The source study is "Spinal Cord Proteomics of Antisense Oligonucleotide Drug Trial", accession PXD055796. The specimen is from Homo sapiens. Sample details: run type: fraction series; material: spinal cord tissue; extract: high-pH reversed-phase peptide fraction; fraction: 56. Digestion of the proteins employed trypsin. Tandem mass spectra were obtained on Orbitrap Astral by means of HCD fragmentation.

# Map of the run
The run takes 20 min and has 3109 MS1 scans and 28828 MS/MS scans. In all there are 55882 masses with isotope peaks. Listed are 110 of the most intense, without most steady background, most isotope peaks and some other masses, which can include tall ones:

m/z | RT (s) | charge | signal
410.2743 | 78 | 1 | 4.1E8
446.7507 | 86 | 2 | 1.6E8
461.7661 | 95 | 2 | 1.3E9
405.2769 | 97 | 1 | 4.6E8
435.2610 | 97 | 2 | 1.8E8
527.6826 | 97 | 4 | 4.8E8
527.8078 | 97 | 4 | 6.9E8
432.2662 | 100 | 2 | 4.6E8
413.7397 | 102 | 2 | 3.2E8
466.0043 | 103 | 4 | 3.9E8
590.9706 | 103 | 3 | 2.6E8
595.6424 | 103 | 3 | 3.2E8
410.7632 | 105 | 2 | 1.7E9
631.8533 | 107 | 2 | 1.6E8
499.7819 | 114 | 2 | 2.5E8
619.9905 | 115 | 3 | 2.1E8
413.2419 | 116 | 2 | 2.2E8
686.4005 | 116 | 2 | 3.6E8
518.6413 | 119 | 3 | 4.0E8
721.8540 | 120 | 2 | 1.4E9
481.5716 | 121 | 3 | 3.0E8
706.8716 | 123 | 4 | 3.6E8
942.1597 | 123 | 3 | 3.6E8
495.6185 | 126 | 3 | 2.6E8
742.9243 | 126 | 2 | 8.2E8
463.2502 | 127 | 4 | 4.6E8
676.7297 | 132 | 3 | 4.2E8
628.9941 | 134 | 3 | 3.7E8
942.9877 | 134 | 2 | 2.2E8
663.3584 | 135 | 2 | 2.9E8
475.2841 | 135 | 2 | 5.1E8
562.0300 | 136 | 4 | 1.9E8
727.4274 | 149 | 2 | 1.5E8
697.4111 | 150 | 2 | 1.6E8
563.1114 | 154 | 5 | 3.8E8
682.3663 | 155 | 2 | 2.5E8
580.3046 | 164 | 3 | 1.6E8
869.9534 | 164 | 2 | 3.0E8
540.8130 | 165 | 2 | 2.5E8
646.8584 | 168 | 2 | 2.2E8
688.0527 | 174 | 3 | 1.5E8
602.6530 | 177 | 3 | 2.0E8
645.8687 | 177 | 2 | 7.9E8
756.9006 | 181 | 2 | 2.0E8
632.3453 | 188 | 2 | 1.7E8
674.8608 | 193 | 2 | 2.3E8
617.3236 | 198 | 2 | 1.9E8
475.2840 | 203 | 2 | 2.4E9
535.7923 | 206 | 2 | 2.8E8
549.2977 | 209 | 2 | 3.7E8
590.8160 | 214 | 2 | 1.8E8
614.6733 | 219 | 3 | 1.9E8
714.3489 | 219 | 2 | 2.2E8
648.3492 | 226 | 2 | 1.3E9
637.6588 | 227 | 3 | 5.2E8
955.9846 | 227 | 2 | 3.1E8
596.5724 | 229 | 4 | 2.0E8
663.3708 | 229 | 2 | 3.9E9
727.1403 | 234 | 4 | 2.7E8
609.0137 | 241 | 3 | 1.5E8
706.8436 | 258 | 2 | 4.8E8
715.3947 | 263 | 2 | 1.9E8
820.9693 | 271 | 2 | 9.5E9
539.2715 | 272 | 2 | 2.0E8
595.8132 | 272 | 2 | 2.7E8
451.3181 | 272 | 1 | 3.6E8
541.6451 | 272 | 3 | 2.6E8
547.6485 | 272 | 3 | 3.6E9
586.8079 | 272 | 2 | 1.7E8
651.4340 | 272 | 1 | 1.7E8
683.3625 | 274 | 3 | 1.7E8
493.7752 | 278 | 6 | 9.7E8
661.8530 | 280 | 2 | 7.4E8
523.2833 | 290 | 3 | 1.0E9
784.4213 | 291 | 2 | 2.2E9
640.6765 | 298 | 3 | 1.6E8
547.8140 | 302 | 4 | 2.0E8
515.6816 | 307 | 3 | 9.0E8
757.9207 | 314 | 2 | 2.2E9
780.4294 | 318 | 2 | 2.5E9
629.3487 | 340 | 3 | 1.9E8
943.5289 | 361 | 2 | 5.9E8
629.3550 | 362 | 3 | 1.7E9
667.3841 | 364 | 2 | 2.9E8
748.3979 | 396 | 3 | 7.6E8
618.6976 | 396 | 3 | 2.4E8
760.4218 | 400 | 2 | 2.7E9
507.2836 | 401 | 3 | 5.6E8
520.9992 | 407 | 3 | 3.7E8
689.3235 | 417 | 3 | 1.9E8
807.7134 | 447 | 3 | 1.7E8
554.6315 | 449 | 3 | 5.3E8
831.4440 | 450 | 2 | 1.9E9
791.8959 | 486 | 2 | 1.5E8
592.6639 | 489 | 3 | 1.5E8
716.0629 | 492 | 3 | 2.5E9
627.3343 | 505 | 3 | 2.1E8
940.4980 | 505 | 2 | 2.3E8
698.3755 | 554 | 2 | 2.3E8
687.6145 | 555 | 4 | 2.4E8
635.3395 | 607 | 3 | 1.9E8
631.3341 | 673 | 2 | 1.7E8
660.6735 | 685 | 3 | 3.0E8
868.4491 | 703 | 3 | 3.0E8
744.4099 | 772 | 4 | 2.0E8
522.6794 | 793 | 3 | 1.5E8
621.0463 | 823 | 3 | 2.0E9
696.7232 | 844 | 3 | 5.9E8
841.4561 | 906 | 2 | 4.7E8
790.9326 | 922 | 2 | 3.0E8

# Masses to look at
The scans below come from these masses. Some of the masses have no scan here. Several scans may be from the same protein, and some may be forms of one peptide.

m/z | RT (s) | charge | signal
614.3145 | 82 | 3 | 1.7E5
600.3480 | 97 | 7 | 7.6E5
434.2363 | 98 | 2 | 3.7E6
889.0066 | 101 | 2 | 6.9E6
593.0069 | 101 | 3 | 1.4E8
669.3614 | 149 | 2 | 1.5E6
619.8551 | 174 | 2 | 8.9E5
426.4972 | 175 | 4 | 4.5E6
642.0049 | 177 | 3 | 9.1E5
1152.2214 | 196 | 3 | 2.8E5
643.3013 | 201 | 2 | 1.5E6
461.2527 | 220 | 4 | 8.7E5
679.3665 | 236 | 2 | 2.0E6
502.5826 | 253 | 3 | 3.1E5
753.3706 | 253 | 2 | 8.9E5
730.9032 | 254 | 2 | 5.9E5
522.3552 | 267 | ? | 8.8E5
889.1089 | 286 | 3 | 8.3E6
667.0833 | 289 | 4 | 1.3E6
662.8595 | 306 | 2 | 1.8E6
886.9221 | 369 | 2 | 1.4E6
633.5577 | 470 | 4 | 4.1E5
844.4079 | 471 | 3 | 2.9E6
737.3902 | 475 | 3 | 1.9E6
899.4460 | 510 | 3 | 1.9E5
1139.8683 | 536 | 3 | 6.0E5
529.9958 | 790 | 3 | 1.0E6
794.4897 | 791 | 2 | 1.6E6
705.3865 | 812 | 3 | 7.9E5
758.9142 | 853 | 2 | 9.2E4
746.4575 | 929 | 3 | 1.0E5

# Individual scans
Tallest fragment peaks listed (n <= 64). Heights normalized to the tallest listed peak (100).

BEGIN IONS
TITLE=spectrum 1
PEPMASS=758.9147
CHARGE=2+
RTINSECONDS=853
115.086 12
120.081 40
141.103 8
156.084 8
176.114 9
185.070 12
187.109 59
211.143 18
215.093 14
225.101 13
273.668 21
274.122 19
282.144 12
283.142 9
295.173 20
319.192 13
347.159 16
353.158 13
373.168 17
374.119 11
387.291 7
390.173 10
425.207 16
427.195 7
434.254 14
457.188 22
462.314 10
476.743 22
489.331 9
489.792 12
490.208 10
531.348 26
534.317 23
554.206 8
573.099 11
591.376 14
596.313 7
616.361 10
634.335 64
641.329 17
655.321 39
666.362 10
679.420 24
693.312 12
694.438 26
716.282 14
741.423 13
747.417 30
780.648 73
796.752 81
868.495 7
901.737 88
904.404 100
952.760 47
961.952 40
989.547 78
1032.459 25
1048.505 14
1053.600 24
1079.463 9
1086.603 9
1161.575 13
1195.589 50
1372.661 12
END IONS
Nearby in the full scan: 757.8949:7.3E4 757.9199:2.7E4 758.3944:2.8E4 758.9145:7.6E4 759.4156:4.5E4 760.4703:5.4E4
Marked peaks: 989.547 b6 | 634.335 b3 | 187.109 y2 | 747.417 b4 | 434.254 b1 | 1086.603 b7
Likeliest peptide: [+304.2071]-EAELLEPLMPA
Reliability: secure
Also possible: none found

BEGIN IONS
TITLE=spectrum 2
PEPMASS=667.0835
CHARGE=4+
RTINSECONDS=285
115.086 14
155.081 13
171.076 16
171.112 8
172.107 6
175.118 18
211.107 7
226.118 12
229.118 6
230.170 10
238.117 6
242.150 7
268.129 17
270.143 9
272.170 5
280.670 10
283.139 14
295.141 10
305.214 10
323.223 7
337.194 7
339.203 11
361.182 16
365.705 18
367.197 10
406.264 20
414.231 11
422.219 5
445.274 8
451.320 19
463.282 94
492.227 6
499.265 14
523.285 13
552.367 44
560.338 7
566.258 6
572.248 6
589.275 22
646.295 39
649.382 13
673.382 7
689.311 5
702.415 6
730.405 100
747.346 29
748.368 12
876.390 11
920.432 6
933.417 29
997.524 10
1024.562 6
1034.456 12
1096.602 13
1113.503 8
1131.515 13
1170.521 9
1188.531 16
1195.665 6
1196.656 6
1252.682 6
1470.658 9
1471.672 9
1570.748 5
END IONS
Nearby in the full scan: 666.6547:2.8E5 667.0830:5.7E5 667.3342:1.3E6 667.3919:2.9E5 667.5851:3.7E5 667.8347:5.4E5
Marked peaks: 730.405 b5 | 463.282 b2 | 646.295 y6 | 747.346 y7 | 933.417 y9 | 589.275 y5 | 406.264 b1 | 175.118 y1 | 268.129 GPP[+15.9949] internal | 361.182 y3 | 1188.531 y12 | 171.076 P[+15.9949]G internal | 283.139 GPQ internal | 1131.515 y11 | 523.285 PP[+15.9949]GVVG internal | 155.081 GP internal | 1096.602 b9 | 226.118 PQ internal | 1034.456 y10 | 876.390 y8 | 367.197 PP[+15.9949]GV internal | 295.141 y5++ | 305.214 cleaved tag | 997.524 b8 | 1471.672 y15 isotope | 1470.658 y15 | 270.143 P[+15.9949]GV internal | 1170.521 y12-H2O | 1113.503 y11-H2O | 445.274 b2-H2O | 211.107 PP[+15.9949] internal | 560.338 b3 | 673.382 b4 | 566.258 y11++ | 572.248 y5-NH3 | 1252.682 b11 | 492.227 y4 | 1195.665 b10
Likeliest peptide: [+304.2071]-TGPP[+15.9949]GPP[+15.9949]GVVGPQGPTGETGPMGER
Reliability: favoured
Also possible: none found

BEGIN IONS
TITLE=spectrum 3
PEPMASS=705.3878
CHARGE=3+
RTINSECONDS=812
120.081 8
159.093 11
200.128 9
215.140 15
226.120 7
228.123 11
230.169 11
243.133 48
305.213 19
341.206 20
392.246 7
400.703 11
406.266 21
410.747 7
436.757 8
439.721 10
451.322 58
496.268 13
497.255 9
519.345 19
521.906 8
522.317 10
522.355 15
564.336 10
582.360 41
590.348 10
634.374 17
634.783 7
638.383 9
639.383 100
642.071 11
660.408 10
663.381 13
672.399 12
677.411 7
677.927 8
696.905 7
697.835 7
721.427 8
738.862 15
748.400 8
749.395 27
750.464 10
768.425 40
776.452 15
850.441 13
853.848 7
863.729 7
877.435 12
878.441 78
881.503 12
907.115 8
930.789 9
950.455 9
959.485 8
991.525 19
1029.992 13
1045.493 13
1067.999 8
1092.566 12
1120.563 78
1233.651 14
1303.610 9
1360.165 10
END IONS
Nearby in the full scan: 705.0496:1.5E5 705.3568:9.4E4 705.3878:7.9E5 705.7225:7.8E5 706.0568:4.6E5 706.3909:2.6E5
Marked peaks: 639.383 y3 | 878.441 b5 | 1120.563 b7 | 451.322 y1 | 243.133 EL internal | 582.360 y2 | 768.425 y4 | 749.395 b4 | 406.266 b1 | 519.345 b2 | 991.525 b6 | 305.213 cleaved tag | 634.374 b3 | 215.140 EL-CO internal | 1233.651 b8 | 850.441 a5 | 1092.566 a7 | 881.503 y5
Likeliest peptide: [+304.2071]-TLN[+0.9840]DELEIIEGMK[+304.2071]
Reliability: secure
Also possible: none found

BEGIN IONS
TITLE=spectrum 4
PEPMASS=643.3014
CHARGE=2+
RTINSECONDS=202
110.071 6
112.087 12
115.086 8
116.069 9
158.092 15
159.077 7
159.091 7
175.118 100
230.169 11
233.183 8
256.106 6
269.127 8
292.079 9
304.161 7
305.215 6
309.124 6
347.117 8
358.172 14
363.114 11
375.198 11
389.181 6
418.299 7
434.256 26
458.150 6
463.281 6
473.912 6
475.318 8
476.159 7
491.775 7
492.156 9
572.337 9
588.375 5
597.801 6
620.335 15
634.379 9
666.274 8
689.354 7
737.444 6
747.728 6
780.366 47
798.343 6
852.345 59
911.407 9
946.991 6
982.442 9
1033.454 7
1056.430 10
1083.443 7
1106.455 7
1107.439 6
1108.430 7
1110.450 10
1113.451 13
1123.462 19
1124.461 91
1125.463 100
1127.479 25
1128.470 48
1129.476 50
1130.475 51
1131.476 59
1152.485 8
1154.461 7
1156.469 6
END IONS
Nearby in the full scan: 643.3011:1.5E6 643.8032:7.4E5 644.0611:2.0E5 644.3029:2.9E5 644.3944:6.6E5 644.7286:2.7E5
Marked peaks: 175.118 y1 | 852.345 y6 | 780.366 b3 | 434.256 b1 | 620.335 b2 | 158.092 y1-NH3 | 358.172 y3-NH3 | 112.087 imm. R-NH3 | 363.114 C[+57.0215]MA internal | 375.198 y3 | 982.442 b5 | 492.156 C[+57.0215]MAE internal | 911.407 b4 | 666.274 y5 | 304.161 y2 | 159.091 imm. W | 305.215 cleaved tag
Likeliest peptide: [+304.2071]-EWC[+57.0215]MAER
Reliability: secure
Also possible: none found

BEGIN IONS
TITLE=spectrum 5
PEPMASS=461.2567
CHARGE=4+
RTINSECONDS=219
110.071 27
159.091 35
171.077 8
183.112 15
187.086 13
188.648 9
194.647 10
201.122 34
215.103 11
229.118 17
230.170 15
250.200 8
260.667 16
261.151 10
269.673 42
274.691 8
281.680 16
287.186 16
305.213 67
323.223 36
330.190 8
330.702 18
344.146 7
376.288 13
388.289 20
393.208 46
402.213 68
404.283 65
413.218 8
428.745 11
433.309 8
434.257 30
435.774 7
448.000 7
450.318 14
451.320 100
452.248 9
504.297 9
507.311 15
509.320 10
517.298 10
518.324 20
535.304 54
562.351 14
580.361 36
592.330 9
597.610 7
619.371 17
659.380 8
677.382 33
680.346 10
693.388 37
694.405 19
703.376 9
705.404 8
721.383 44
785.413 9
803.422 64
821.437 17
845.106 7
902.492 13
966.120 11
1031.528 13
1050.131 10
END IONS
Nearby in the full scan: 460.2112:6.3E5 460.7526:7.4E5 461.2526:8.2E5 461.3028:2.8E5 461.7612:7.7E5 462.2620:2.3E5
Marked peaks: 451.320 y1 | 305.213 cleaved tag | 404.283 b1 | 803.422 b6-H2O | 580.361 y2 | 677.382 y3-NH3 | 518.324 b3 | 694.405 y3 | 821.437 b6 | 619.371 b4 | 281.680 y2-H2O++ | 562.351 y2-H2O | 376.288 a1 | 902.492 b7-H2O | 1031.528 b8-H2O | 433.309 a2 | 344.146 DVE internal
Likeliest peptide: [+304.2071]-VGGTSDVEVNEK[+304.2071]
Reliability: secure
Also possible: none found

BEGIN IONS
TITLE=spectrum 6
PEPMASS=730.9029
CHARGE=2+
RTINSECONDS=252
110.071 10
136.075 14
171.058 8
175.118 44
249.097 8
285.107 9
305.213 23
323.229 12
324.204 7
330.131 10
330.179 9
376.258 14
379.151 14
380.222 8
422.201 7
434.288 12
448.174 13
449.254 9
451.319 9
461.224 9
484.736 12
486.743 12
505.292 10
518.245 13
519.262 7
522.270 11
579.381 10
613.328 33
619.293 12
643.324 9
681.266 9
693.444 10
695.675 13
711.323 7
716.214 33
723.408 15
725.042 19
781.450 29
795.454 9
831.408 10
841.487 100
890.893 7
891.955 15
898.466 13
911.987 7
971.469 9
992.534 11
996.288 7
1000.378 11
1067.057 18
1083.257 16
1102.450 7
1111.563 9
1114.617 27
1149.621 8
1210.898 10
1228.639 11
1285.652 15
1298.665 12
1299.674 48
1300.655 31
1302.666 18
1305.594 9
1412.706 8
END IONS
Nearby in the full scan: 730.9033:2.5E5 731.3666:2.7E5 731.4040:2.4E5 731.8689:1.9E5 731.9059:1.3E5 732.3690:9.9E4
Marked peaks: 841.487 y9 | 175.118 y1 | 305.213 cleaved tag | 831.408 b6 | 505.292 b2 | 971.469 b8-H2O
Likeliest peptide: [+304.2071]-AEDGPGASLALR
Reliability: probable
Also possible: none found

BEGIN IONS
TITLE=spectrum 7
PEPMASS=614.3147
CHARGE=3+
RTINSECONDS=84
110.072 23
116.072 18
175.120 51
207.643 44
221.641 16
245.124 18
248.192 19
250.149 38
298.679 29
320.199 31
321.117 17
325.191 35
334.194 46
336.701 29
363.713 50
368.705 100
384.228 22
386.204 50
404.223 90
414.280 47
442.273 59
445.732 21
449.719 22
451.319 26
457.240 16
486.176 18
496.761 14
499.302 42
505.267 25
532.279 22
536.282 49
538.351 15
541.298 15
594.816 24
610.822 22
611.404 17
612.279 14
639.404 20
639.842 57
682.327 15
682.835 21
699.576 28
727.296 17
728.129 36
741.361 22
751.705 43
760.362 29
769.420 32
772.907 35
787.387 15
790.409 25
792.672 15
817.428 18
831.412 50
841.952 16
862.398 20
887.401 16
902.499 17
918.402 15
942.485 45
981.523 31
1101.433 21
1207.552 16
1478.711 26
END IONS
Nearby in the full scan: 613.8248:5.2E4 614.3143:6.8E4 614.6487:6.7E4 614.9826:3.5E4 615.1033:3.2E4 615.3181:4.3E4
Marked peaks: 368.705 b5-H2O++ | 404.223 y4 | 442.273 b1 | 175.120 y1 | 831.412 y9 | 414.280 a1 | 334.194 b4++ | 499.302 b2 | 250.149 b2++ | 325.191 b4-H2O++ | 760.362 y8 | 298.679 b3++ | 790.409 b15++ | 110.072 imm. H | 532.279 y6 | 682.835 b12-NH3++ isotope | 245.124 y2-NH3 | 221.641 b1++ | 682.327 b12-NH3++ | 541.298 b9++ | 496.761 b8-H2O++
Likeliest peptide: [+304.2071]-HGPASAANANNAGAASR
Reliability: secure
Also possible: none found

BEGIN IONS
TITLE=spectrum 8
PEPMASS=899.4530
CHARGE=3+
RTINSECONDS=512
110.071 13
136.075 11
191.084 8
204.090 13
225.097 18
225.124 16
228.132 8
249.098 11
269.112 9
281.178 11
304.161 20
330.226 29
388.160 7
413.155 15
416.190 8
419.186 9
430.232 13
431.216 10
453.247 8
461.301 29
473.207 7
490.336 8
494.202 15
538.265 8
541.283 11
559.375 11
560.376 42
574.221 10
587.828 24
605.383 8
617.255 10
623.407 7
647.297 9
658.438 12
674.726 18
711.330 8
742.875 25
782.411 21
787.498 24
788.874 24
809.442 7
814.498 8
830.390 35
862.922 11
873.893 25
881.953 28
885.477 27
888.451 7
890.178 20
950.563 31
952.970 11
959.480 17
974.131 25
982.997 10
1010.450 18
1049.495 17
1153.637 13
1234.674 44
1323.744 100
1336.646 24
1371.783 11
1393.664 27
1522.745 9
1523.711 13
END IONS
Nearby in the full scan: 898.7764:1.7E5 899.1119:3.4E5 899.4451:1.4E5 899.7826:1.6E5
Marked peaks: 560.376 b3 | 830.390 y14++ | 950.563 b6 | 461.301 b2 | 1393.664 y12 | 873.893 y15++ | 787.498 b5 | 587.828 b8++ | 1336.646 y11 | 304.161 y2 | 1010.450 y17-H2O++ | 959.480 y8 | 110.071 imm. H | 136.075 imm. Y | 952.970 b15-NH3++ | 647.297 y5 | 419.186 y3 | 888.451 y7 | 388.160 YSH internal
Likeliest peptide: [+304.2071]-VGVVQYSHEGTFEAIQLDDER
Reliability: secure
Also possible: none found

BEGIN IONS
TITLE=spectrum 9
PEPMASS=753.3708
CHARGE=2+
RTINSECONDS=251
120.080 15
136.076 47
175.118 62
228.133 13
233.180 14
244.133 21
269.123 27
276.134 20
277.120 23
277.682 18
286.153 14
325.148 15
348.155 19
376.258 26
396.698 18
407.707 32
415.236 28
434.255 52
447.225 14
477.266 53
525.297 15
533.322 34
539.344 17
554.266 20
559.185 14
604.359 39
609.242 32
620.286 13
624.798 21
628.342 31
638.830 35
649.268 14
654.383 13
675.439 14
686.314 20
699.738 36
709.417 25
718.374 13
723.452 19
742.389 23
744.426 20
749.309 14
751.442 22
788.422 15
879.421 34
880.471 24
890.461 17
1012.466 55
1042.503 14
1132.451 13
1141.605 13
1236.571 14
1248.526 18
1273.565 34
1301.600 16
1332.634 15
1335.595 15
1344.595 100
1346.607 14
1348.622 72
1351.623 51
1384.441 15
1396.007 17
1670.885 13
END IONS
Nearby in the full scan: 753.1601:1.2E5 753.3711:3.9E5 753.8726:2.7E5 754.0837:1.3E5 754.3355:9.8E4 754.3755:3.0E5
Marked peaks: 175.118 y1 | 434.255 b1 | 136.076 imm. Y | 604.359 b3 | 533.322 b2 | 609.242 y4-NH3 | 880.471 b5 | 348.155 AFE internal | 120.080 imm. F | 286.153 y2-NH3 | 447.225 VAFE internal
Likeliest peptide: [+304.2071]-EVAFEYC[+57.0215]QR
Reliability: secure
Also possible: none found

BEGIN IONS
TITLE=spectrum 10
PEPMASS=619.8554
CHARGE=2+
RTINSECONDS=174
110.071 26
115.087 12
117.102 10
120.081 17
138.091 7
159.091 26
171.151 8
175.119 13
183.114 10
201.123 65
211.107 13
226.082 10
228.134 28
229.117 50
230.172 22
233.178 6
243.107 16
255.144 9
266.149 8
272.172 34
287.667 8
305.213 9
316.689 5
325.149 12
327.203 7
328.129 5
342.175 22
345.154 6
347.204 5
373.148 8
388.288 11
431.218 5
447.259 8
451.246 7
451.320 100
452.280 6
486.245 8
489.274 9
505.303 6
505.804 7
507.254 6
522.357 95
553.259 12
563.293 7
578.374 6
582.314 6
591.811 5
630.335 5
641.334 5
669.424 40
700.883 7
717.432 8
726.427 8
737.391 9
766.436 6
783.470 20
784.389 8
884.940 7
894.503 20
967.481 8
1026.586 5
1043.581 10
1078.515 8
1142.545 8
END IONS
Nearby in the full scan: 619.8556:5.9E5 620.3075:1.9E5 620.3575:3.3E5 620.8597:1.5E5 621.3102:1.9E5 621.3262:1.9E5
Marked peaks: 451.320 y1 | 522.357 y2 | 201.123 a2 | 229.117 b2 | 669.424 y3 | 228.134 VQ internal | 342.175 VQN internal | 783.470 y4 | 894.503 y5-NH3 | 120.081 imm. F | 243.107 QN internal | 211.107 b2-H2O | 553.259 b5-NH3 | 305.213 cleaved tag | 505.804 y6++ | 327.203 VVQ internal | 766.436 y4-NH3
Likeliest peptide: EVVQNFAK[+304.2071]
Reliability: secure
Also possible: none found

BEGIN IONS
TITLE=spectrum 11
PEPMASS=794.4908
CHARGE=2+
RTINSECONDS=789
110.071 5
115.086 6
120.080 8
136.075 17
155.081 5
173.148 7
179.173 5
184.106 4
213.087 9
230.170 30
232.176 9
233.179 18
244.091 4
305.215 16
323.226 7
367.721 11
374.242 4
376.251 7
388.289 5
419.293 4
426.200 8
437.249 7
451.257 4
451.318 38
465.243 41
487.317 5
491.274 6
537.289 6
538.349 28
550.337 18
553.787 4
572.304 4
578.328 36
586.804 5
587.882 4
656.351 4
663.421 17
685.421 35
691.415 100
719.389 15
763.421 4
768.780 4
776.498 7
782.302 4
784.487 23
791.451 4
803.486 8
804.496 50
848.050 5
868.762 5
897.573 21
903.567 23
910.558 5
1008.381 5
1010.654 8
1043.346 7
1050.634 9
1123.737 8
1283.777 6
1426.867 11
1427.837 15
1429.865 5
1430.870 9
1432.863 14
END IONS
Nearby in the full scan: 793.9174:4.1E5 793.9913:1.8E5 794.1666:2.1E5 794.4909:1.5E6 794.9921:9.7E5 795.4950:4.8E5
Marked peaks: 691.415 b3 | 804.496 b4 | 465.243 b1 | 451.318 y1 | 578.328 b2 | 685.421 y3 | 538.349 y2 | 784.487 y4 | 903.567 b5 | 897.573 y5 | 550.337 a2 | 663.421 a3 | 305.215 cleaved tag | 1050.634 b6 | 1123.737 y7 | 1010.654 y6 | 120.080 imm. F | 776.498 a4 | 437.249 a1
Likeliest peptide: [+304.2071]-C[+57.0215]LLIVFSK[+304.2071]
Reliability: secure
Also possible: none found

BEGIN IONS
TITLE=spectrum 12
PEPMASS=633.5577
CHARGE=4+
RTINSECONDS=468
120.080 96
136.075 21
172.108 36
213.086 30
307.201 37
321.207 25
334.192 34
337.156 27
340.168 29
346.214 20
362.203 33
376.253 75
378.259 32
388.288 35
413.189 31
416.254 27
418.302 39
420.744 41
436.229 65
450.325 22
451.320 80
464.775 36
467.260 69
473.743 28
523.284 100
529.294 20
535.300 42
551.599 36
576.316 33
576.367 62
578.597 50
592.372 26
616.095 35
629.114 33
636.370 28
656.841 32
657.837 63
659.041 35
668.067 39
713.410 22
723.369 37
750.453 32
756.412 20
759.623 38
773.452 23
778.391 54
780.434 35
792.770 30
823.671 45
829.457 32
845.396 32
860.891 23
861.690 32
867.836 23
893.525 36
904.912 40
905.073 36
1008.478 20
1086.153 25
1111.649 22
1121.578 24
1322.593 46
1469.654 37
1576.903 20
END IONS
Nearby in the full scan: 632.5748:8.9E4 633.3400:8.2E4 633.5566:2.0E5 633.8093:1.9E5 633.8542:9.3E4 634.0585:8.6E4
Marked peaks: 523.284 b2 | 120.080 imm. F | 376.253 b1 | 436.229 y3 | 778.391 y6 | 1322.593 y11 | 535.300 y4 | 904.912 y16++ | 1469.654 y12 | 780.434 b5 | 636.370 b3 | 1008.478 y8
Likeliest peptide: [+304.2071]-AM[+15.9949]LSGPGQFAENETNEVNFR
Reliability: secure
Also possible: none found

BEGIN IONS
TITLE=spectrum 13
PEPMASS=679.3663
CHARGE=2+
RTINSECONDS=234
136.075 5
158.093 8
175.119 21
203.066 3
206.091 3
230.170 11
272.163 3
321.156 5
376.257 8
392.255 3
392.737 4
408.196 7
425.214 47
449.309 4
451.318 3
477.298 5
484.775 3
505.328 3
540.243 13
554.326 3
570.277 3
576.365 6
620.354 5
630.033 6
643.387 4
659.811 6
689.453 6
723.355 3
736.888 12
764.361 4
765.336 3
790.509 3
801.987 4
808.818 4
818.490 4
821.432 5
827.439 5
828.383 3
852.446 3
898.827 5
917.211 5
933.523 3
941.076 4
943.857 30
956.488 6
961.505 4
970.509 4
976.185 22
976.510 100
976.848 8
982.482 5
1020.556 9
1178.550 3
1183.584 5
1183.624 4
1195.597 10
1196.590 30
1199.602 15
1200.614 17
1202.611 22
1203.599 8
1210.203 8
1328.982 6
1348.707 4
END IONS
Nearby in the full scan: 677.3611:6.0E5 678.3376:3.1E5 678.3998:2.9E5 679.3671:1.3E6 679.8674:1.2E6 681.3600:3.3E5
Marked peaks: 425.214 y3 | 175.119 y1 | 540.243 y4 | 1020.556 b7 | 158.093 y1-NH3 | 376.257 b1 | 689.453 b4 | 576.365 b3 | 136.075 imm. Y | 321.156 y2-NH3 | 477.298 b2 | 982.482 y8 | 449.309 a2 | 764.361 y6-H2O | 1183.624 b8 | 818.490 b5 | 933.523 b6 | 765.336 y6-NH3
Likeliest peptide: [+304.2071]-ATVLEDSYR
Reliability: secure
Also possible: none found

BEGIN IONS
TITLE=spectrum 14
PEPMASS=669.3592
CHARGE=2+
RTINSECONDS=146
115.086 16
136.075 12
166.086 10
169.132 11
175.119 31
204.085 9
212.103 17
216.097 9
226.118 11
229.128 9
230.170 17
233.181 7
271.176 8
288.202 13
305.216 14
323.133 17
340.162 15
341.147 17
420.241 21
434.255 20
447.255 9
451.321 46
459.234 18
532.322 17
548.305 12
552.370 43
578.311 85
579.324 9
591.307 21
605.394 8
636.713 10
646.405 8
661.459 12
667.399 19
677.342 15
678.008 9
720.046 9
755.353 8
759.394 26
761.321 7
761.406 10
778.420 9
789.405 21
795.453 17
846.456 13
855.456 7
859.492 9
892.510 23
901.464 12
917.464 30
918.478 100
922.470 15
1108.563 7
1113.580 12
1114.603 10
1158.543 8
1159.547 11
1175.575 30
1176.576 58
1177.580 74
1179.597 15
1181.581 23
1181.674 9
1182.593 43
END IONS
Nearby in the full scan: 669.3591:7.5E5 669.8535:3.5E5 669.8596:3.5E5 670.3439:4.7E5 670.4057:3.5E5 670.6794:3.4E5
Marked peaks: 918.478 y9 | 175.119 y1 | 759.394 b6 | 420.241 b1 | 591.307 b4 | 212.103 GGP internal | 305.216 cleaved tag | 288.202 y2 | 136.075 imm. Y | 226.118 GPA internal | 579.324 y4 | 271.176 y2-NH3
Likeliest peptide: [+304.2071]-N[+0.9840]GGGPAYQLR
Reliability: secure
Also possible: none found

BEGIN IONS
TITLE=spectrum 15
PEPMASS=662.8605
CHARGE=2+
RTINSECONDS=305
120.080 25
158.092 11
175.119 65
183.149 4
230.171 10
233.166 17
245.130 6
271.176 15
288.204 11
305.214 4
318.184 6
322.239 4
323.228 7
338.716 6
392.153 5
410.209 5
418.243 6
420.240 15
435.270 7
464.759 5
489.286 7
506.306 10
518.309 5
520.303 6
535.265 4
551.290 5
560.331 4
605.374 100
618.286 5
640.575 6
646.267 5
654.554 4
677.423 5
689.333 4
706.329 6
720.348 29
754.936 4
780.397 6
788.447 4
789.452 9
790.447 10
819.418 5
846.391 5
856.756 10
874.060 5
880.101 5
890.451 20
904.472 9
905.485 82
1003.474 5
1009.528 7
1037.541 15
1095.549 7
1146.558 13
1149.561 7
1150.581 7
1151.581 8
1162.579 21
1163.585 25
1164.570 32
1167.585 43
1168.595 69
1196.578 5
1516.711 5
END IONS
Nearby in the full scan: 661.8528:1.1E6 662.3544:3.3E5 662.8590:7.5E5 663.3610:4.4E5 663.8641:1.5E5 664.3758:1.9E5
Marked peaks: 605.374 y5 | 905.485 y9 | 175.119 y1 | 720.348 b5 | 120.080 imm. F | 890.451 b7 | 420.240 b1 | 271.176 y2-NH3 | 288.204 y2 | 158.092 y1-NH3 | 506.306 y4 | 489.286 y4-NH3 | 435.270 y3 | 520.303 a3 | 418.243 y3-NH3 | 819.418 b6 | 305.214 cleaved tag
Likeliest peptide: [+304.2071]-DGAGDVAFIR
Reliability: secure
Also possible: none found

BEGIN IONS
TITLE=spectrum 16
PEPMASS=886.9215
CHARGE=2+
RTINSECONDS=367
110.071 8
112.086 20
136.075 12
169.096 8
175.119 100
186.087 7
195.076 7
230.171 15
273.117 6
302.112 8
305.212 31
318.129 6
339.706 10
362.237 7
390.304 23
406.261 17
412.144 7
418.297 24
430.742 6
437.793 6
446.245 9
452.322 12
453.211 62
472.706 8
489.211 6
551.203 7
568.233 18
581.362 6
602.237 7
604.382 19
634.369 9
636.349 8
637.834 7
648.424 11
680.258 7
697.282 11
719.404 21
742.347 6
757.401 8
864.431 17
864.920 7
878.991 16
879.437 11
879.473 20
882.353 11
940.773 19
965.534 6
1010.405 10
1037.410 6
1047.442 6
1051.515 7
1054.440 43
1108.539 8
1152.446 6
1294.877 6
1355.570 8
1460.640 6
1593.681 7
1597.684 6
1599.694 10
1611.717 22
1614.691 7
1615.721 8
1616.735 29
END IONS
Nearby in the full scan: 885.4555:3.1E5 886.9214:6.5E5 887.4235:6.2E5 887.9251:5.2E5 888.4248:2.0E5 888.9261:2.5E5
Marked peaks: 175.119 y1 | 453.211 y3 | 1054.440 y9 | 305.212 cleaved tag | 418.297 b1 | 390.304 a1 | 719.404 b3 | 112.086 imm. R-NH3 | 604.382 b2 | 568.233 y4 | 136.075 imm. Y | 697.282 y5 | 882.353 y7 | 1355.570 y11 | 302.112 WD internal | 186.087 GQ internal | 680.258 y5-NH3 | 551.203 y4-NH3 | 1152.446 y10-NH3 | 273.117 y2-NH3 | 1037.410 y9-NH3
Likeliest peptide: [+304.2071]-LWDTAGQEDYDR
Reliability: secure
Also possible: none found

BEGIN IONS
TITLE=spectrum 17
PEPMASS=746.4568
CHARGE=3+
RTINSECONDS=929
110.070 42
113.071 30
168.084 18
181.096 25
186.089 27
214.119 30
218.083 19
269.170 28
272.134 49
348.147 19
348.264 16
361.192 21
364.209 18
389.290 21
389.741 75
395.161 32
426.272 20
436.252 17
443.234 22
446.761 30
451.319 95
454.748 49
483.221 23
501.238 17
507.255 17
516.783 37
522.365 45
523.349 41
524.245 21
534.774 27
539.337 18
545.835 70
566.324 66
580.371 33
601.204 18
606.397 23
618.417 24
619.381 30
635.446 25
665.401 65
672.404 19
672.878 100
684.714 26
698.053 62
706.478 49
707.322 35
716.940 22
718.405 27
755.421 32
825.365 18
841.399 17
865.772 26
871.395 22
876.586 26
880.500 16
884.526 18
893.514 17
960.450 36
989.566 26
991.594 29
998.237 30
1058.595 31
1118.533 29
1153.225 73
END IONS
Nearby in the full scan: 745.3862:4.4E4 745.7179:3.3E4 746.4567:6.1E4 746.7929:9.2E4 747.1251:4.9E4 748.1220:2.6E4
Marked peaks: 672.878 b9-NH3++ | 451.319 y1 | 566.324 b2 | 665.401 b3 | 706.478 y4 | 522.365 y2 | 991.594 b6 | 876.586 y6 | 635.446 y3 | 618.417 y3-NH3 | 426.272 VINV internal | 672.404 b9-H2O++
Likeliest peptide: [+304.2071]-NFVINVVN[+0.9840]RLGAIAK[+304.2071]
Reliability: favoured
Also possible: [+304.2071]-NFVIN[+0.9840]VVNRLGAIAK[+304.2071] (outside chance)

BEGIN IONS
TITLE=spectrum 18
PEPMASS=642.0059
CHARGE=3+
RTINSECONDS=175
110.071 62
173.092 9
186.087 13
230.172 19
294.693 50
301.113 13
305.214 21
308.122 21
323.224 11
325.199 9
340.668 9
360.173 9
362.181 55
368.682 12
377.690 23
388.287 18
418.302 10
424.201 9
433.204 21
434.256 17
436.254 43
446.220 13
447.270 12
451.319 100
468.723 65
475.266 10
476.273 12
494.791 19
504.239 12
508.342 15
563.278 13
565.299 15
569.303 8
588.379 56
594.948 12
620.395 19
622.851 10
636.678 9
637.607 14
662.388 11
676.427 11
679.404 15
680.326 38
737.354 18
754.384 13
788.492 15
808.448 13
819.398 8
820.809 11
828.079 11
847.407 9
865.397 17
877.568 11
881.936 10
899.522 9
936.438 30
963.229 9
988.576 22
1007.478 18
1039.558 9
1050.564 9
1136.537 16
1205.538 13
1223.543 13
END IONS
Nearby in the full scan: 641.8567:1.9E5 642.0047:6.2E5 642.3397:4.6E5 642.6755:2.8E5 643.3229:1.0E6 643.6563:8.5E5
Marked peaks: 451.319 y1 | 110.071 imm. H | 588.379 y2 | 294.693 y2++ | 436.254 b1 | 680.326 b3 | 936.438 b6 | 988.576 y6 | 305.214 cleaved tag | 494.791 y6++ | 737.354 b4 | 1007.478 b7 | 865.397 b5 | 1136.537 b8 | 788.492 y4 | 565.299 b2 | 1205.538 b9-H2O | 1223.543 b9 | 301.113 DGQ internal | 186.087 GQ internal | 622.851 y9++ | 899.522 y5-H2O | 847.407 b5-H2O
Likeliest peptide: [+304.2071]-MEDGQAAESLHK[+304.2071]
Reliability: secure
Also possible: none found

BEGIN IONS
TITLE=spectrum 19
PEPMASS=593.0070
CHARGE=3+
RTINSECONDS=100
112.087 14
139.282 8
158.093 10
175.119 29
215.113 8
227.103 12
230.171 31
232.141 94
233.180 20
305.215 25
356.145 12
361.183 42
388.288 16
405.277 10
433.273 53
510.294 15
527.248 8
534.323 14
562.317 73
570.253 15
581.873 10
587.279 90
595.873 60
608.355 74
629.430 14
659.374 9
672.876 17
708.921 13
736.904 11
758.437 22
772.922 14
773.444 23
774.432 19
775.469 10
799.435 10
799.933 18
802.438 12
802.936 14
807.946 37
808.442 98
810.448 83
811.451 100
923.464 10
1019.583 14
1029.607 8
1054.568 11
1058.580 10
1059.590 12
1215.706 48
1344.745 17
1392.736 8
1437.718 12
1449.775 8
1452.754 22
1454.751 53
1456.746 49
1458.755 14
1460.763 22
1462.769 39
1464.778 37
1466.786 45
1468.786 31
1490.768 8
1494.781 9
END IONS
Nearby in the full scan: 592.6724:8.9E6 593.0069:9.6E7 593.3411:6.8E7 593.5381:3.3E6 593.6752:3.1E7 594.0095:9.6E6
Marked peaks: 232.141 y2 | 587.279 y5 | 608.355 y8++ | 562.317 b2 | 595.873 b5++ | 433.273 b1 | 1215.706 y8 | 361.183 y3 | 175.119 y1 | 305.215 cleaved tag | 773.444 b8++ | 758.437 b4 | 672.876 y9++ | 1344.745 y9 | 510.294 y6++ | 570.253 y5-NH3 | 112.087 imm. R-NH3 | 629.430 PVK[+304.2071] internal | 534.323 a2 | 1019.583 y6 | 708.921 b7++ | 356.145 PEE internal | 227.103 EP internal | 158.093 y1-NH3 | 405.277 a1 | 659.374 b3 | 215.113 y2-NH3
Likeliest peptide: [+304.2071]-QEPVK[+304.2071]PEEGR
Reliability: secure
Also possible: none found

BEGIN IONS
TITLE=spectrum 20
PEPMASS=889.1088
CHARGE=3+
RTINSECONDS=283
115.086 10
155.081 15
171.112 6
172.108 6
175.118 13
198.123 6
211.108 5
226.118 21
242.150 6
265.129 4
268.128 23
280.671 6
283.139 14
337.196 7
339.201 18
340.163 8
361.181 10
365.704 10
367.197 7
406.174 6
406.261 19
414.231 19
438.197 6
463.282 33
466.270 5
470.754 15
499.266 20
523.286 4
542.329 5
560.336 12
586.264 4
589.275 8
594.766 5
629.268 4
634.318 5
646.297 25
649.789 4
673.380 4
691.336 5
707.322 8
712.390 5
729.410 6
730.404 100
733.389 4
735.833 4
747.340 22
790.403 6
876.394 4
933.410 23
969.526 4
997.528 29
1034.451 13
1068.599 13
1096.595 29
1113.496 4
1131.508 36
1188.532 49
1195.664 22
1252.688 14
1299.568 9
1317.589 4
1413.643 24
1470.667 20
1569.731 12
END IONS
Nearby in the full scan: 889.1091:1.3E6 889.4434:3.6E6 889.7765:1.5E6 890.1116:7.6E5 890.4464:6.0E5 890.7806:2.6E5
Marked peaks: 730.404 b5 | 1188.532 y12 | 1131.508 y11 | 463.282 b2 | 1096.595 b9 | 997.528 b8 | 646.297 y6 | 1413.643 y14 | 268.128 GPP[+15.9949] internal | 933.410 y9 | 1195.664 b10 | 747.340 y7 | 226.118 PQ internal | 1470.667 y15 | 406.261 b1 | 155.081 GP internal | 1252.688 b11 | 283.139 GPQ internal | 1068.599 a9 | 175.118 y1 | 1034.451 y10 | 1569.731 y16 | 560.336 b3 | 361.181 y3 | 1299.568 y13-NH3 | 589.275 y5 | 707.322 y14++ | 340.163 GPQG internal | 367.197 PP[+15.9949]GV internal | 438.197 P[+15.9949]GPP[+15.9949]G internal | 198.123 PQ-CO internal | 712.390 b5-H2O | 542.329 b3-H2O | 211.108 PP[+15.9949] internal | 594.766 y12++ | 649.789 y13-H2O++ | 735.833 y15++ | 876.394 y8 | 969.526 a8 | 586.264 y12-NH3++ | 1113.496 y11-H2O | 523.286 PP[+15.9949]GVVG internal | 629.268 y6-NH3 | 673.380 b4
Likeliest peptide: [+304.2071]-TGPP[+15.9949]GPP[+15.9949]GVVGPQGPTGETGPMGER
Reliability: favoured
Also possible: none found

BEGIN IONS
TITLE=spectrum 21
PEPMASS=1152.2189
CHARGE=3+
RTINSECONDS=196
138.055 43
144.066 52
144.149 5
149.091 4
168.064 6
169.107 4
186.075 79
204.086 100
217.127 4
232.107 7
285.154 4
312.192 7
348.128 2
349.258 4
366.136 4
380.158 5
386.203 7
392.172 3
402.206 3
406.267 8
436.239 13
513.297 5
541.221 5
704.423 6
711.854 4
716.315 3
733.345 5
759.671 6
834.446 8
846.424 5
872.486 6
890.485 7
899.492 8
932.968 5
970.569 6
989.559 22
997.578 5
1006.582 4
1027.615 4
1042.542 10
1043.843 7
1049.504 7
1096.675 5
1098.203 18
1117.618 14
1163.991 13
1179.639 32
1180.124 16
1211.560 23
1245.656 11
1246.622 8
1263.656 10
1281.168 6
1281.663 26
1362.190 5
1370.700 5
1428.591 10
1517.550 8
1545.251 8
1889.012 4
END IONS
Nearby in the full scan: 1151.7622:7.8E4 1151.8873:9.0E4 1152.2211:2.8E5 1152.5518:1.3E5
Marked peaks: -
Likeliest peptide: unassigned

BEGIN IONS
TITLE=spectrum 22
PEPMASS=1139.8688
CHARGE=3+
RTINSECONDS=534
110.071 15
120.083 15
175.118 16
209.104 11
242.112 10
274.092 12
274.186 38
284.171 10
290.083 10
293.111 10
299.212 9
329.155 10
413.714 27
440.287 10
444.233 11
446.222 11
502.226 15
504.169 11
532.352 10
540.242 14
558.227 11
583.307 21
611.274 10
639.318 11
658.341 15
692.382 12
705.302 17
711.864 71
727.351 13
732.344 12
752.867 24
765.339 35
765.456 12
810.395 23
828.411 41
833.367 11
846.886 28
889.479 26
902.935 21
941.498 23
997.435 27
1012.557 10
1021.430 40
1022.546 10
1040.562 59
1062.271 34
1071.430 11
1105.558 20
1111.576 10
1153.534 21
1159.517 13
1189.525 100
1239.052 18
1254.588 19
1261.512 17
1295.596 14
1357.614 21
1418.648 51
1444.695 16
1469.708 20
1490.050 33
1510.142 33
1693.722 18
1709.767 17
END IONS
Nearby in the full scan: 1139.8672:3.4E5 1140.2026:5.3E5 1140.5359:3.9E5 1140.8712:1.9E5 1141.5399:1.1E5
Marked peaks: 1189.525 y20++ | 1040.562 b7 | 1418.648 y11 | 828.411 b5 | 1021.430 y8 | 274.186 y2 | 765.339 y12-NH3++ | 846.886 y13-NH3++ | 810.395 b5-H2O | 941.498 b6 | 583.307 b2 | 1254.588 b20-NH3++ | 1239.052 y21++ | 1709.767 y13 | 175.118 y1 | 120.083 imm. F | 502.226 y8-H2O++ | 110.071 imm. H | 540.242 PGEQGA internal | 1295.596 y22++ | 727.351 b4 | 558.227 EYQH internal | 1012.557 a7 | 1022.546 b7-H2O | 440.287 a1 | 293.111 EY internal
Likeliest peptide: [+304.2071]-YDGSTIVPGEQGAEYQHFIQQC[+57.0215]TDDVR
Reliability: probable
Also possible: none found

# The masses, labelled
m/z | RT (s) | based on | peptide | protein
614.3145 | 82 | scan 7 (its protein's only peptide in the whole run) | [+304.2071]-HGPASAANANNAGAASR | VSTM2B (rests on one peptide)
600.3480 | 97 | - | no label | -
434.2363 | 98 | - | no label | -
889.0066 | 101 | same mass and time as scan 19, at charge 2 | [+304.2071]-QEPVK[+304.2071]PEEGR | RHOA
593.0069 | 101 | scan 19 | [+304.2071]-QEPVK[+304.2071]PEEGR | RHOA
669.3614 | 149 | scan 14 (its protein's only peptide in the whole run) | [+304.2071]-N[+0.9840]GGGPAYQLR | PLEKHA6 (rests on one peptide)
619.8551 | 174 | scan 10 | EVVQNFAK[+304.2071] | COTL1
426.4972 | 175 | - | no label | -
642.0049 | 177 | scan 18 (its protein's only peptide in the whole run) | [+304.2071]-MEDGQAAESLHK[+304.2071] | NF1 (rests on one peptide)
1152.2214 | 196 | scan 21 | no label | -
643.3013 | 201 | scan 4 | [+304.2071]-EWC[+57.0215]MAER | VPS53
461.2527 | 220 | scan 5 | [+304.2071]-VGGTSDVEVNEK[+304.2071] | HSPD1
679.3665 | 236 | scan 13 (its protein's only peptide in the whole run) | [+304.2071]-ATVLEDSYR | NEDD4 (rests on one peptide)
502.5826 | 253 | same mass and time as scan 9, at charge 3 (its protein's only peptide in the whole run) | [+304.2071]-EVAFEYC[+57.0215]QR | AP5Z1 (rests on one peptide)
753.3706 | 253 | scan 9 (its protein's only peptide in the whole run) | [+304.2071]-EVAFEYC[+57.0215]QR | AP5Z1 (rests on one peptide)
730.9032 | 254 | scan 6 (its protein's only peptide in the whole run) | [+304.2071]-AEDGPGASLALR | OBSL1 (rests on one peptide)
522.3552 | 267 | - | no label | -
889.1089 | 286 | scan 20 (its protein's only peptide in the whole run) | [+304.2071]-TGPP[+15.9949]GPP[+15.9949]GVVGPQGPTGETGPMGER (uncertain) | COL5A1, if the peptide is right (rests on one peptide)
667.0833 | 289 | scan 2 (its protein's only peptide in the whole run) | [+304.2071]-TGPP[+15.9949]GPP[+15.9949]GVVGPQGPTGETGPMGER (uncertain) | COL5A1, if the peptide is right (rests on one peptide)
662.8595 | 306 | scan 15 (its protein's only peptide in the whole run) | [+304.2071]-DGAGDVAFIR | LTF (rests on one peptide)
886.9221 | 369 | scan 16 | [+304.2071]-LWDTAGQEDYDR | RHOA (or a close relative)
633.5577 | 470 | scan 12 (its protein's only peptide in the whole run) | [+304.2071]-AM[+15.9949]LSGPGQFAENETNEVNFR | ELOC (rests on one peptide)
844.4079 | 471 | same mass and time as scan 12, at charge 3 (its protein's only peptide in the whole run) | [+304.2071]-AM[+15.9949]LSGPGQFAENETNEVNFR | ELOC (rests on one peptide)
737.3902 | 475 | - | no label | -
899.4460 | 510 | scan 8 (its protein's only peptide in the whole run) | [+304.2071]-VGVVQYSHEGTFEAIQLDDER | COL6A2 (rests on one peptide)
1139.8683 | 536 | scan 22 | [+304.2071]-YDGSTIVPGEQGAEYQHFIQQC[+57.0215]TDDVR | COTL1
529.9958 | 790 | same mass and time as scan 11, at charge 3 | [+304.2071]-C[+57.0215]LLIVFSK[+304.2071] | RHOA (or a close relative)
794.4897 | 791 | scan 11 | [+304.2071]-C[+57.0215]LLIVFSK[+304.2071] | RHOA (or a close relative)
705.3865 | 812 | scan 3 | [+304.2071]-TLN[+0.9840]DELEIIEGMK[+304.2071] | HSPD1
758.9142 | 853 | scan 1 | [+304.2071]-EAELLEPLMPA | COPB1
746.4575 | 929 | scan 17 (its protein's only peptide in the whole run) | [+304.2071]-NFVINVVN[+0.9840]RLGAIAK[+304.2071] (uncertain) | COL6A2 (rests on one peptide)

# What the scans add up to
- Scans 3 and 5: 2 peptides of 60 kDa heat shock protein, mitochondrial (HSPD1, P10809). These scans cover residues 206-218 and 406-417 of its 573 residues.
- Scans 8 and 17: 2 peptides of Collagen alpha-2(VI) chain (COL6A2, P12110). These scans cover residues 636-650 and 660-680 of its 1019 residues.
- Scans 10 and 22: 2 peptides of Coactosin-like protein (COTL1, Q14019). These scans cover residues 31-57 and 103-110 of its 142 residues.
- Scans 11, 16 and 19: 3 peptides of Transforming protein RhoA (RHOA, P61586). These scans cover residues 20-27, 57-68 and 136-145 of its 193 residues. 2 of the peptides could also come from a close relative.